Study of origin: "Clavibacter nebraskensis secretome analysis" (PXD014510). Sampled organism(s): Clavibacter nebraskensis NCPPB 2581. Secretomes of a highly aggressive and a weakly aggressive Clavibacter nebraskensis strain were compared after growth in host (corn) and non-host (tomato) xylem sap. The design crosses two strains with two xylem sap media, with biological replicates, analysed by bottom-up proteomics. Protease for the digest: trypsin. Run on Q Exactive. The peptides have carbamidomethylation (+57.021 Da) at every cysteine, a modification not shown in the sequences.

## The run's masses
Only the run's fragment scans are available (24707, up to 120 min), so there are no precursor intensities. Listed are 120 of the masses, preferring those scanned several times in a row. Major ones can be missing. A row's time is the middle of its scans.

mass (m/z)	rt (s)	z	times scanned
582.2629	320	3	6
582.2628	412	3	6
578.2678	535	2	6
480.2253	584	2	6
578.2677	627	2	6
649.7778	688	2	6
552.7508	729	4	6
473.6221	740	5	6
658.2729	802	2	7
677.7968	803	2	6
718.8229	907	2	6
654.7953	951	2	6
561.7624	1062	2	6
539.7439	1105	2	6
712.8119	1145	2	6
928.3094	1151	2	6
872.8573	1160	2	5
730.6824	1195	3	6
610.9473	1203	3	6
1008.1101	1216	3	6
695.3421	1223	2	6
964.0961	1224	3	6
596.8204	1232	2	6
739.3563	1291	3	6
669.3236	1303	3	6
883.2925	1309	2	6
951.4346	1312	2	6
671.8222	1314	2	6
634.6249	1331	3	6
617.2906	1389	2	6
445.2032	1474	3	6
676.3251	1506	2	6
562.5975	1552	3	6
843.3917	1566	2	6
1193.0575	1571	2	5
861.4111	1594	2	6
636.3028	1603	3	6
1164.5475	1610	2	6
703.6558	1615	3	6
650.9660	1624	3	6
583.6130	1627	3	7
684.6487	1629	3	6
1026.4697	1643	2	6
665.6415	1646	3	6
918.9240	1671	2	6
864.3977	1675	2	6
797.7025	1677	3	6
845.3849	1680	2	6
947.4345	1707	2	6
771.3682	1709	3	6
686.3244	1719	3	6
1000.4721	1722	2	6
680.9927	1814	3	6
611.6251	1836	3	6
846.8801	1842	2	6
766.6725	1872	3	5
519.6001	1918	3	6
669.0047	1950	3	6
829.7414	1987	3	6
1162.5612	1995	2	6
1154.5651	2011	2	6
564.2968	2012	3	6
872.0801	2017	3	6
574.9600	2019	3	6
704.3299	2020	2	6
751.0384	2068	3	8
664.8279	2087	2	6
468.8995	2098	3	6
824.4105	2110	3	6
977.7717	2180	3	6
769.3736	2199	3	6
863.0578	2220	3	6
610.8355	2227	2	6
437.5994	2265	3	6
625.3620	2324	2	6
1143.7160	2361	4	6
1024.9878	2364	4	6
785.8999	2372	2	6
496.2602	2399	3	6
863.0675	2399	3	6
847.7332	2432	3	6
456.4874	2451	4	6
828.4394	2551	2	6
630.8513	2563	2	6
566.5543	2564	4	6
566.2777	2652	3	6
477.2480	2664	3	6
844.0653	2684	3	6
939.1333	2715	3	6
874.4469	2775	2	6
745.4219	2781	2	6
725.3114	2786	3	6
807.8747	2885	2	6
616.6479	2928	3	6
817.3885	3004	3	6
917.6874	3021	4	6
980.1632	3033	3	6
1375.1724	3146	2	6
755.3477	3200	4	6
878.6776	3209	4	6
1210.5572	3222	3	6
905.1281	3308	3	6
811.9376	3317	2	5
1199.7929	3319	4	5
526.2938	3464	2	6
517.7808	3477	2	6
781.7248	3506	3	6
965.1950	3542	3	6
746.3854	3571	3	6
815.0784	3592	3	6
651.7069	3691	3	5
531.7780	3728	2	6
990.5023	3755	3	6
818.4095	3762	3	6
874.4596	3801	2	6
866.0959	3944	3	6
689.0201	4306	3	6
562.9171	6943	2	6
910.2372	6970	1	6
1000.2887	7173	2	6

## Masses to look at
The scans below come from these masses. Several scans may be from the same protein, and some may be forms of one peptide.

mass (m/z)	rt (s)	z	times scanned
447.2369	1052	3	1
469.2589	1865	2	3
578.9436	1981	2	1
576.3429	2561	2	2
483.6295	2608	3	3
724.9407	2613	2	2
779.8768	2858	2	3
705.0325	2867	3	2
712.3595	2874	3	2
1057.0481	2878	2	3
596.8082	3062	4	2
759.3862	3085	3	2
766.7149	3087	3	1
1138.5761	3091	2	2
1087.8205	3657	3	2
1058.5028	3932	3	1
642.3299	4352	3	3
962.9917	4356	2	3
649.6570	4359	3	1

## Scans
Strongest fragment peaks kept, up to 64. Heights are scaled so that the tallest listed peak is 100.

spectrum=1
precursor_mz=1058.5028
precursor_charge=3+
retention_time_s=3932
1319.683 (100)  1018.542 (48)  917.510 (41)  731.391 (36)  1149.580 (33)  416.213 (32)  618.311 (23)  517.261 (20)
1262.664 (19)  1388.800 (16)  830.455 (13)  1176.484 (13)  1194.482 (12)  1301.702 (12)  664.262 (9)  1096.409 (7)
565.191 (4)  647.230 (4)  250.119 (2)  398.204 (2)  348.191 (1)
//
Possible peptides: {"NYDGDVQSDTVAQGFGSLGLMTSVLTTPDGK": "90%"}
Fragment matches:
- 250.119: a2
- 398.204: y4-H2O
- 416.213: y4
- 517.261: y5
- 565.191: b5
- 618.311: y6
- 647.230: b6-NH3
- 664.262: b6
- 731.391: y7
- 830.455: y8
- 1018.542: y10
- 1149.580: y11
- 1176.484: b11-H2O
- 1194.482: b11
- 1262.664: y12
- 1319.683: y13

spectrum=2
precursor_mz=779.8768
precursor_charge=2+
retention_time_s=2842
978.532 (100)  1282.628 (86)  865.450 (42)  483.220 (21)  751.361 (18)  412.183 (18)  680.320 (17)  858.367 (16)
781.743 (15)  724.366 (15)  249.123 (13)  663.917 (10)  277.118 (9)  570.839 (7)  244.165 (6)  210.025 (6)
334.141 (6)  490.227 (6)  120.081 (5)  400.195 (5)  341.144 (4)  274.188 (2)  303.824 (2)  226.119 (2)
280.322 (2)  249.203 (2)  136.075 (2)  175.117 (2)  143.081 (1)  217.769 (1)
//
Possible peptides: {"FEGEGTLTMTFTPK": "90%"}
Fragment matches:
- 120.081: immonium F
- 244.165: y2
- 249.123: a2
- 277.118: b2
- 334.141: b3
- 724.366: y6
- 1282.628: y12

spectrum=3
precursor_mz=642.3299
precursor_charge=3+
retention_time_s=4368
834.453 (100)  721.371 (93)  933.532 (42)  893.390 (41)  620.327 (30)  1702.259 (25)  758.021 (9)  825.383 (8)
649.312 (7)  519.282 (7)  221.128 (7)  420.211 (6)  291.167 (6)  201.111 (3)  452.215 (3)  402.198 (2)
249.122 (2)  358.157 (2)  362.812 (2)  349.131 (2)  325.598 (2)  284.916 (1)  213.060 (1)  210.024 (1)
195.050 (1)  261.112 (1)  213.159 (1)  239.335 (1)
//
Possible peptides: {"TFADTLEDVVITTVESGK": "99%"}
Fragment matches:
- 213.159: int(VI)
- 221.128: a2
- 249.122: b2
- 291.167: y3
- 402.198: y4-H2O
- 420.211: y4
- 519.282: y5
- 620.327: y6
- 649.312: b6
- 721.371: y7
- 834.453: y8
- 893.390: b8
- 933.532: y9

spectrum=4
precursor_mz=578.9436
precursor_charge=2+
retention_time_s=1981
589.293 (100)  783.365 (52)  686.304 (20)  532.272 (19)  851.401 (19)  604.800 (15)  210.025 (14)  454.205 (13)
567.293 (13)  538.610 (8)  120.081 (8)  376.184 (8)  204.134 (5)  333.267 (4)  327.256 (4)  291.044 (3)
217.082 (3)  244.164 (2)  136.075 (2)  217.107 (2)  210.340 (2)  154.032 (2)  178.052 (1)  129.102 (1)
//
Possible peptides: unknown

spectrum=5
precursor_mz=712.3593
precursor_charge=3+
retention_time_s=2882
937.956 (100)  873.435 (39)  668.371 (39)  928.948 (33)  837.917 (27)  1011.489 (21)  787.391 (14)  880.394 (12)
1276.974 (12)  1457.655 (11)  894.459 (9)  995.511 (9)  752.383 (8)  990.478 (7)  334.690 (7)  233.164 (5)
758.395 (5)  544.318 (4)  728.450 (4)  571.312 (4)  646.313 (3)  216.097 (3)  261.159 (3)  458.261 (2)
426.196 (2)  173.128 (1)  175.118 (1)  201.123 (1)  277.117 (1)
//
Possible peptides: {"LFEATAGTVIDTPEPPAIDR + a sodium ion in place of a proton (+21.982 Da) (site open)": "90%"}
Fragment matches:
- 173.128: int(TV-CO)
- 175.118: y1
- 201.123: int(TV)
- 233.164: a2
- 261.159: b2
- 277.117: int(FE)
- 334.690: y6^2
- 571.312: y5
- 668.371: y6
- 787.391: y15^2
- 837.917: y16^2
- 873.435: y17^2
- 894.459: y8
- 928.948: y18-H2O^2
- 937.956: y18^2
- 995.511: y9
- 1011.489: y19^2

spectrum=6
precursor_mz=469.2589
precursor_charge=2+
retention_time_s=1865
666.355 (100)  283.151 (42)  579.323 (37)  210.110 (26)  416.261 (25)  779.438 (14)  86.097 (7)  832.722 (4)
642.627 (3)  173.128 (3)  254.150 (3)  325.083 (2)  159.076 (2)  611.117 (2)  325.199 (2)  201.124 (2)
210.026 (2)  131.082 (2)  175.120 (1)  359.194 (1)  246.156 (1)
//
Possible peptides: {"ASLSYGLAR": "99%"}
Fragment matches:
- 86.097: immonium L/I
- 131.082: a2
- 159.076: b2
- 173.128: int(SL-CO)
- 175.120: y1
- 201.124: int(SL)
- 246.156: y2
- 254.150: b3-H2O
- 359.194: b4
- 416.261: y4
- 579.323: y5
- 666.355: y6
- 779.438: y7

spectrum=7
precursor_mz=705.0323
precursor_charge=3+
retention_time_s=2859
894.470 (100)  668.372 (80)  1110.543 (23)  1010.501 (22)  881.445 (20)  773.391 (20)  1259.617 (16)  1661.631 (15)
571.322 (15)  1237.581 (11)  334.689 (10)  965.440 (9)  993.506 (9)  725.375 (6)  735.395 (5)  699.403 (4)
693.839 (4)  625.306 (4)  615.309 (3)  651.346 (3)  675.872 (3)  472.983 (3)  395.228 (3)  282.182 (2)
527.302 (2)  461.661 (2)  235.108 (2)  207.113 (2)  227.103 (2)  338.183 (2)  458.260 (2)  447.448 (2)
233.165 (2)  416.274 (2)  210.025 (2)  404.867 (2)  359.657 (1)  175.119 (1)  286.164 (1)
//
Against scan 5, the neutral mass is about 21.98 Da lighter. The peaks in common include scan 5's y1, y5, y6, y6^2 and y8.
Possible peptides: {"LFEATAGTVIDTPEPPAIDR": "90%"}
Fragment matches:
- 175.119: y1
- 227.103: int(PE)
- 233.165: a2
- 282.182: int(PAI)
- 286.164: y5^2
- 334.689: y6^2
- 571.322: y5
- 615.309: b6-H2O
- 651.346: y6-NH3
- 668.372: y6
- 773.391: b8-H2O
- 894.470: y8
- 1110.543: y10

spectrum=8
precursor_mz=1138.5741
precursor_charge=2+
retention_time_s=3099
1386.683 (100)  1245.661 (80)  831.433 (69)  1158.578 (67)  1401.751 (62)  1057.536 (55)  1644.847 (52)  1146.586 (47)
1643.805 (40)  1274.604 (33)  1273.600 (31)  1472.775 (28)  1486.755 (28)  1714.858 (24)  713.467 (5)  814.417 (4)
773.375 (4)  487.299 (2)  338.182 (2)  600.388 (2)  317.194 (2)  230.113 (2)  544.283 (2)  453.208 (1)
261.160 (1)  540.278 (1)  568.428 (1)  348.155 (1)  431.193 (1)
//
Compared with scan 7, this peptide measures about 163.06 Da heavier. Moved by the same mass: scan 7's y1 to 338.182 (y2 here), y6 to 831.433 (y7 here), y8 to 1057.536 (y9 here), y10 to 1273.600 (y11 here).
Possible peptides: {"LFEATAGTVIDTPEPPAIDRY": "99%"}
Fragment matches:
- 230.113: int(TAG)
- 261.160: b2
- 338.182: y2
- 348.155: int(FEA)
- 453.208: y3
- 773.375: b8-H2O
- 831.433: y7
- 1057.536: y9
- 1158.578: y10
- 1273.600: y11
- 1274.604: y11 iso1
- 1386.683: y12
- 1643.805: y15
- 1714.858: y16

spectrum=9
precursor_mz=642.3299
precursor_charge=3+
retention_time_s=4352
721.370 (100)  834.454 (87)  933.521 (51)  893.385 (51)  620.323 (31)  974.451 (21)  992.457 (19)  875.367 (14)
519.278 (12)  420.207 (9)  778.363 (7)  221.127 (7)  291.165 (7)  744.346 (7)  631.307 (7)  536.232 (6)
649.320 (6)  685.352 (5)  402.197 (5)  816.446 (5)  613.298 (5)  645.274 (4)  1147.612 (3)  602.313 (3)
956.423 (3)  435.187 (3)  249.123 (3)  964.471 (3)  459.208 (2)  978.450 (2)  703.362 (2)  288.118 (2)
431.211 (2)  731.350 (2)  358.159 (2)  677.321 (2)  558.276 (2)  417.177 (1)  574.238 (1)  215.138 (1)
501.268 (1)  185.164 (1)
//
The same precursor as scan 3 and at about the same time. Recurring here: scan 3's b8, y3, y4, y5, y6, y7, y8 and y9.
Possible peptides: {"TFADTLEDVVITTVESGK": "99%"}
Fragment matches:
- 215.138: int(TL)
- 221.127: a2
- 249.123: b2
- 288.118: int(ADT)
- 291.165: y3
- 358.159: int(LED)
- 402.197: y4-H2O
- 417.177: b4-H2O
- 420.207: y4
- 431.211: int(TTVE)
- 435.187: b4
- 459.208: int(DTLE)
- 501.268: y5-H2O
- 519.278: y5
- 536.232: b5
- 602.313: y6-H2O
- 620.323: y6
- 631.307: b6-H2O
- 649.320: b6
- 703.362: y7-H2O
- 721.370: y7
- 778.363: b7
- 816.446: y8-H2O
- 834.454: y8
- 875.367: b8-H2O
- 893.385: b8
- 933.521: y9
- 974.451: b9-H2O
- 992.457: b9
- 1147.612: y11

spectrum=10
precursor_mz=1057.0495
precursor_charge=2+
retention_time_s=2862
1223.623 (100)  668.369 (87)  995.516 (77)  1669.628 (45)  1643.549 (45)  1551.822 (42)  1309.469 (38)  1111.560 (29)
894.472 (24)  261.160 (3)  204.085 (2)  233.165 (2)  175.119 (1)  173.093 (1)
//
The same neutral mass as scan 7, at another charge and at about the same time. The peaks in common include scan 7's y1, y6 and y8.
Possible peptides: {"LFEATAGTVIDTPEPPAIDR": "90%"}
Fragment matches:
- 173.093: int(AT)
- 175.119: y1
- 233.165: a2
- 261.160: b2
- 668.369: y6
- 894.472: y8
- 995.516: y9
- 1223.623: y11
- 1551.822: y15

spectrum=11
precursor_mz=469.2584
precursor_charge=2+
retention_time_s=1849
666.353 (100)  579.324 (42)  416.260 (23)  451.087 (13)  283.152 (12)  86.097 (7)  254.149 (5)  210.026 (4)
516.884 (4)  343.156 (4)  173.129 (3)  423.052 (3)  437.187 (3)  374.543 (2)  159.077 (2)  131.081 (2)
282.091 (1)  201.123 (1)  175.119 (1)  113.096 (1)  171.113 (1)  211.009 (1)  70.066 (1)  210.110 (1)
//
The same precursor as scan 6 and at about the same time. Shared peaks include that scan's b2, y1, y4, y5 and y6.
Possible peptides: {"ASLSYGLAR": "99%"}
Fragment matches:
- 86.097: immonium L/I
- 131.081: a2
- 159.077: b2
- 171.113: int(GL)
- 173.129: int(SL-CO)
- 175.119: y1
- 201.123: int(SL)
- 254.149: b3-H2O
- 416.260: y4
- 579.324: y5
- 666.353: y6

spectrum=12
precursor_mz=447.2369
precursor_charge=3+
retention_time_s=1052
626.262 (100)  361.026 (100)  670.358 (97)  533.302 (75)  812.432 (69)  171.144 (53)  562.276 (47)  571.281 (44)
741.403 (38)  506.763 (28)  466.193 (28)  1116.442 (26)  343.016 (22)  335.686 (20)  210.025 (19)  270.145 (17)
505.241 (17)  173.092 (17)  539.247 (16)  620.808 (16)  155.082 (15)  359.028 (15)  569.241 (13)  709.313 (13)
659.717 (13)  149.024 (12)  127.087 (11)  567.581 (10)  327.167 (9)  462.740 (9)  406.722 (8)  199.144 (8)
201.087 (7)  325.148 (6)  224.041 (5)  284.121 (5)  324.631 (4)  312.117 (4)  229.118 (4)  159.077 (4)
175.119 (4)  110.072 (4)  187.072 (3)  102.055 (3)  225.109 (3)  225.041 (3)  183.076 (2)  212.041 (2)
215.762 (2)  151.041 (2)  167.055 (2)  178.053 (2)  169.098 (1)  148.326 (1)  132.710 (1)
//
Possible peptides: {"VVEAEAAHGTVTR": "99%"}
Fragment matches:
- 102.055: immonium E
- 110.072: immonium H
- 159.077: int(GT)
- 173.092: int(EA-CO)
- 175.119: y1
- 183.076: int(EA-H2O)
- 199.144: b2
- 201.087: int(EA)
- 229.118: int(VE)
- 327.167: y6-NH3^2
- 335.686: y6^2
- 406.722: y8^2
- 462.740: y9-NH3^2
- 506.763: y10^2
- 533.302: y5
- 562.276: y11-H2O^2
- 571.281: y11^2
- 620.808: y12^2
- 670.358: y6
- 741.403: y7
- 812.432: y8

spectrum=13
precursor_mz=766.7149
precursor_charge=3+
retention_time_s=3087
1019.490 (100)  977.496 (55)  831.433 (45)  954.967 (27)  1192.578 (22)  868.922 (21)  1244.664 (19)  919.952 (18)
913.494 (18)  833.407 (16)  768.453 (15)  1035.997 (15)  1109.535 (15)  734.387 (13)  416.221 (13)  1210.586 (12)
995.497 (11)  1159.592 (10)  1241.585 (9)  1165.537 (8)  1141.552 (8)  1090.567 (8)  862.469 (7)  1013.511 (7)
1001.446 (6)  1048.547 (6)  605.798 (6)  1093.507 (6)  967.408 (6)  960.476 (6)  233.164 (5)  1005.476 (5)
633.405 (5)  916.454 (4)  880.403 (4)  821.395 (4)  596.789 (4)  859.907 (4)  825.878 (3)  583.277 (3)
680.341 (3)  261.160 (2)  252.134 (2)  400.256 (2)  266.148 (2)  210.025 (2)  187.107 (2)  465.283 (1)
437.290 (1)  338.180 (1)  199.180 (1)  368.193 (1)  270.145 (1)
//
Possible peptides: {"LFEATAGTVIDTPEPPAIDRY with a sodium ion in place of a proton (+21.982 Da) (unlocalised)": "40%", "none of these": "60%"}
Fragment matches:
- 233.164: a2
- 261.160: b2
- 266.148: int(PPA)
- 338.180: y2
- 416.221: y7^2
- 734.387: y6
- 831.433: y7
- 833.407: y15^2
- 868.922: y16^2
- 954.967: y18^2
- 960.476: y8
- 1019.490: y19^2
- 1141.552: y10-NH3

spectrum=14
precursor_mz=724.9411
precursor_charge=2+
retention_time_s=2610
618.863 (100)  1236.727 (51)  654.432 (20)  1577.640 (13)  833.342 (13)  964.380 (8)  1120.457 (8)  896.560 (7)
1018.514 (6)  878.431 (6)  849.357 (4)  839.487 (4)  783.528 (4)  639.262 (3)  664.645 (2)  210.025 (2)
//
Possible peptides: {"LVPGWNKPIIVGR": "90%"}
Fragment matches:
- 618.863: y11^2
- 654.432: y6
- 896.560: y8
- 1236.727: y11

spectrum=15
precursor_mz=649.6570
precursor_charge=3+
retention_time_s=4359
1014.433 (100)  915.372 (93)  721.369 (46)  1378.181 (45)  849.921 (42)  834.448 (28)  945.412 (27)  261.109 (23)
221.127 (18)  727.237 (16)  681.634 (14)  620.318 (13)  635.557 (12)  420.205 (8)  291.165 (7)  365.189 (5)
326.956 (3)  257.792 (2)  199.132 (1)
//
Possible peptides: {"TFADTLEDVVITTVESGK with a sodium ion in place of a proton (+21.982 Da); the site is not settled": "40%", "none of these": "60%"}
Fragment matches:
- 221.127: a2
- 291.165: y3
- 420.205: y4
- 620.318: y6
- 721.369: y7
- 834.448: y8
- 849.921: y16^2
- 915.372: b8
- 1014.433: b9

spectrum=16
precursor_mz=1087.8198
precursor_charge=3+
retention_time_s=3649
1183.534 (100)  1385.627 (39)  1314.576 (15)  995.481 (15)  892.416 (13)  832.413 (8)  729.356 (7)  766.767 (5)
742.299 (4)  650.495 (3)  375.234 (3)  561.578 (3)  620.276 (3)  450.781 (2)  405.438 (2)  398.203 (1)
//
Possible peptides: {"DGSEPQQFEVFQSPGSGVAMGMYNLDDSIR": "60%", "none of these": "40%"}
Fragment matches:
- 375.234: y3
- 398.203: int(PGSGV)
- 729.356: int(PQQFEV)
- 742.299: b7
- 832.413: y7
- 995.481: y8
- 1183.534: y10
- 1314.576: y11

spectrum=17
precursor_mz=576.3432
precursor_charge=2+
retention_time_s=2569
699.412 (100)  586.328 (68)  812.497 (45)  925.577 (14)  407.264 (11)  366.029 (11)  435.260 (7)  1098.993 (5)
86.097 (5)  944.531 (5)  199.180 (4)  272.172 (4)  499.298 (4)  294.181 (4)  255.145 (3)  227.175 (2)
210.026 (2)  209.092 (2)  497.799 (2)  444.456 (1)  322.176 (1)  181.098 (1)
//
Possible peptides: {"EPIIISNIPR": "99%"}
Fragment matches:
- 86.097: immonium L/I
- 199.180: int(II-CO)
- 209.092: b2-H2O
- 227.175: int(II)
- 255.145: y2-NH3
- 272.172: y2
- 322.176: b3-H2O
- 435.260: b4-H2O
- 499.298: y4
- 586.328: y5
- 699.412: y6
- 812.497: y7
- 925.577: y8

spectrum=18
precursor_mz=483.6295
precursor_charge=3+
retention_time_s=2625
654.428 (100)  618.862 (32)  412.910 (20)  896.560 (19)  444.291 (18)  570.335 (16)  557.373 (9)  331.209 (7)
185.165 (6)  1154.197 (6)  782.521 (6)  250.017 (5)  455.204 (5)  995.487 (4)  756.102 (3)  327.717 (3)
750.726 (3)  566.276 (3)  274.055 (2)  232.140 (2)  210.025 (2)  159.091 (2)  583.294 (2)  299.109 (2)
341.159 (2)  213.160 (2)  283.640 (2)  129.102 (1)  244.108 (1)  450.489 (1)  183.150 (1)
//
Same neutral mass as scan 14, in a different charge state and at about the same time. The peaks in common include scan 14's y6, y8 and y11^2.
Possible peptides: {"LVPGWNKPIIVGR": "99%"}
Fragment matches:
- 159.091: immonium W
- 185.165: a2
- 213.160: b2
- 232.140: y2
- 244.108: int(GW)
- 327.717: y6^2
- 331.209: y3
- 341.159: int(PGW)
- 412.910: y11^3
- 444.291: y4
- 455.204: int(PGWN)
- 557.373: y5
- 570.335: y10^2
- 583.294: int(PGWNK)
- 618.862: y11^2
- 654.428: y6
- 782.521: y7
- 896.560: y8

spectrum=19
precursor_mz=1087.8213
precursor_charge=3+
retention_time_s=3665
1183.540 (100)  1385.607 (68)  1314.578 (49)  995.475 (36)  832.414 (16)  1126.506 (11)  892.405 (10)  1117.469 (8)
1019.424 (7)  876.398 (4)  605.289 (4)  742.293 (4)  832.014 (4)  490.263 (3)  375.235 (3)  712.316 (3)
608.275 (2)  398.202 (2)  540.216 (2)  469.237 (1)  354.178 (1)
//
Possible peptides: {"DGSEPQQFEVFQSPGSGVAMGMYNLDDSIR": "90%"}
Fragment matches:
- 354.178: int(PQQ)
- 375.235: y3
- 398.202: int(PGSGV)
- 469.237: int(PGSGVA)
- 490.263: y4
- 605.289: y5
- 742.293: b7
- 832.414: y7
- 995.475: y8
- 1117.469: b10
- 1126.506: y9
- 1183.540: y10
- 1314.578: y11
- 1385.607: y12

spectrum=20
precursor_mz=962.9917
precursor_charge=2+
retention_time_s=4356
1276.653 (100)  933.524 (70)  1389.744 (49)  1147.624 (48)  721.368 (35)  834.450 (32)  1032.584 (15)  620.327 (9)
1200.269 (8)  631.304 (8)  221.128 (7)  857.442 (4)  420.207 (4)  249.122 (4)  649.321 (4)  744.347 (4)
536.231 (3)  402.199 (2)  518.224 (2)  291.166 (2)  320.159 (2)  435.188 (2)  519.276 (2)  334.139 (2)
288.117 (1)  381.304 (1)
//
The same neutral mass as scan 3, in a different charge state and at about the same time. The peaks in common include scan 3's b6, y3, y4, y5, y6, y7, y8 and y9.
Possible peptides: {"TFADTLEDVVITTVESGK": "99%"}
Fragment matches:
- 221.128: a2
- 249.122: b2
- 288.117: int(ADT)
- 291.166: y3
- 320.159: b3
- 334.139: int(FAD)
- 402.199: y4-H2O
- 420.207: y4
- 435.188: b4
- 518.224: b5-H2O
- 519.276: y5
- 536.231: b5
- 620.327: y6
- 631.304: b6-H2O
- 649.321: b6
- 721.368: y7
- 834.450: y8
- 933.524: y9
- 1032.584: y10
- 1147.624: y11
- 1276.653: y12
- 1389.744: y13

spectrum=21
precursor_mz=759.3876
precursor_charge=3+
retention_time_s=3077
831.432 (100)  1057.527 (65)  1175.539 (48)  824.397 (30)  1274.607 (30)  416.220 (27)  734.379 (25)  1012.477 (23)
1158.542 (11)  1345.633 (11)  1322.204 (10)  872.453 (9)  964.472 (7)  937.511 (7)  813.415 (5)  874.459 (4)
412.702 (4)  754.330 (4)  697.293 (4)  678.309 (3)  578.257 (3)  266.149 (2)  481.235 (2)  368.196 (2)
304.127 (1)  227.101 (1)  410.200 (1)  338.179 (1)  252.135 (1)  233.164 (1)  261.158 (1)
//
Same neutral mass as scan 8, in a different charge state and at about the same time. Shared peaks include scan 8's b2, y2, y7 and y9.
Possible peptides: {"LFEATAGTVIDTPEPPAIDRY": "90%"}
Fragment matches:
- 227.101: int(PE)
- 233.164: a2
- 261.158: b2
- 266.149: int(PPA)
- 338.179: y2
- 416.220: y7^2
- 734.379: y6
- 813.415: y7-H2O
- 831.432: y7
- 872.453: b9-H2O
- 1057.527: y9
Likely co-fragmented peptide: FSSLVDDLGAVYSTPQETGHR (3+), giving y7 824.397, y9 1012.477, y10 1175.539, y11 1274.607

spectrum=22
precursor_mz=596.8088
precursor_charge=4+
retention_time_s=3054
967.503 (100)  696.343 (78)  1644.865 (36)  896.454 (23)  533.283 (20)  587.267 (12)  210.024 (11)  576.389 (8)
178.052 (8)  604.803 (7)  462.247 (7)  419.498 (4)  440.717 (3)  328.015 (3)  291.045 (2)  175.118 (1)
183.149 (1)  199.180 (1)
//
Possible peptides: {"QHQQGKPTSTNPIASIYAWTR": "90%"}
Fragment matches:
- 175.118: y1
- 462.247: y3
- 533.283: y4
- 696.343: y5
- 896.454: y7
- 967.503: y8

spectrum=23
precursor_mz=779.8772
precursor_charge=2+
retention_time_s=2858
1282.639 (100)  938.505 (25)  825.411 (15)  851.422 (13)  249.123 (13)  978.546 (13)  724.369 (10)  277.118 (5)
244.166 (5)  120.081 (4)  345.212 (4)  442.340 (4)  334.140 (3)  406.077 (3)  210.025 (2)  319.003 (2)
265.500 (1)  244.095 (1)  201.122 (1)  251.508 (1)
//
Same precursor as scan 2 and at about the same time. Recurring here: scan 2's b2, b3, y2, y6 and y12.
Possible peptides: {"FEGEGTLTMTFTPK": "99%"}
Fragment matches:
- 120.081: immonium F
- 244.095: int(GEG)
- 244.166: y2
- 249.123: a2
- 277.118: b2
- 334.140: b3
- 345.212: y3
- 724.369: y6
- 825.411: y7
- 938.505: y8
- 1282.639: y12

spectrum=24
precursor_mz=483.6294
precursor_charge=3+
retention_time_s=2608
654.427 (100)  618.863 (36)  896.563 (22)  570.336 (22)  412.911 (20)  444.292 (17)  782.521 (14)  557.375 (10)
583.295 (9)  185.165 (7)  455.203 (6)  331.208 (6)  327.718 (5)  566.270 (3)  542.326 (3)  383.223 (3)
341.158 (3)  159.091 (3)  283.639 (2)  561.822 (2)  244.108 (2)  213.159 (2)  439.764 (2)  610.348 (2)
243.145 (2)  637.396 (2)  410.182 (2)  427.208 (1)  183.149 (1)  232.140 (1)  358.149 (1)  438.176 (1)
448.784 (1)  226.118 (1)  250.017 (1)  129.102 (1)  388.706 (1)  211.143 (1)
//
Same precursor as scan 18 and at about the same time. Shared peaks include that scan's y5, y6, y6^2, y7, y8, y10^2, y11^2 and y11^3.
Possible peptides: {"LVPGWNKPIIVGR": "99%"}
Fragment matches:
- 159.091: immonium W
- 183.149: int(PI-CO)
- 185.165: a2
- 211.143: int(PI)
- 213.159: b2
- 232.140: y2
- 243.145: int(NK)
- 244.108: int(GW)
- 327.718: y6^2
- 331.208: y3
- 341.158: int(PGW)
- 358.149: int(GWN)
- 412.911: y11^3
- 444.292: y4
- 448.784: y8^2
- 455.203: int(PGWN)
- 557.375: y5
- 561.822: y10-NH3^2
- 570.336: y10^2
- 583.295: int(PGWNK)
- 610.348: y11-NH3^2
- 618.863: y11^2
- 637.396: y6-NH3
- 654.427: y6
- 782.521: y7
- 896.563: y8

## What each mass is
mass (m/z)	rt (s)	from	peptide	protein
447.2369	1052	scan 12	VVEAEAAHGTVTR	icdA
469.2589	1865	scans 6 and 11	ASLSYGLAR	icdA
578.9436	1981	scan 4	unknown	-
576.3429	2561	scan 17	EPIIISNIPR	icdA
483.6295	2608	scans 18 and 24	LVPGWNKPIIVGR	icdA
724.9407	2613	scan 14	LVPGWNKPIIVGR	icdA
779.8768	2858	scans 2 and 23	FEGEGTLTMTFTPK	icdA
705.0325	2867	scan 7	LFEATAGTVIDTPEPPAIDR	gluB
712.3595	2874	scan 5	LFEATAGTVIDTPEPPAIDR plus a sodium ion in place of a proton (+21.982 Da), site not determined	gluB
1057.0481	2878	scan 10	LFEATAGTVIDTPEPPAIDR	gluB
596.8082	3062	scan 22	QHQQGKPTSTNPIASIYAWTR	icdA
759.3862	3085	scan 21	LFEATAGTVIDTPEPPAIDRY	gluB
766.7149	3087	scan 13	LFEATAGTVIDTPEPPAIDRY with a sodium ion in place of a proton (+21.982 Da); the site is not settled (only a guess)	gluB, if the peptide is right
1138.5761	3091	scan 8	LFEATAGTVIDTPEPPAIDRY	gluB
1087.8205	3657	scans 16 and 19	DGSEPQQFEVFQSPGSGVAMGMYNLDDSIR	icdA
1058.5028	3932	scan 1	NYDGDVQSDTVAQGFGSLGLMTSVLTTPDGK	icdA
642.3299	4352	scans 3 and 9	TFADTLEDVVITTVESGK	icdA
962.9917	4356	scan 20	TFADTLEDVVITTVESGK	icdA
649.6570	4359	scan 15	TFADTLEDVVITTVESGK with a sodium ion in place of a proton (+21.982 Da) (unlocalised) (only a guess)	icdA, if the peptide is right

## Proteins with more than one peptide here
- Scans 1, 2, 3, 6, 9, 11, 12, 14, 17, 18, 19, 20, 22, 23 and 24: 9 peptides of Isocitrate dehydrogenase [NADP] (icdA, A0AAI8ZJD1). These scans cover residues 110-132, 146-189, 194-202, 270-313, 317-337 and 353-370 of its 404 residues. Scans 15 and 16 may belong here too.
- Scans 5, 7, 8, 10 and 21: 2 peptides of Glutamate ABC transporter,substrate-binding protein (gluB, A0AAI9EJK9). These scans cover residues 287-307 of its 307 residues. Scan 13 may belong here too.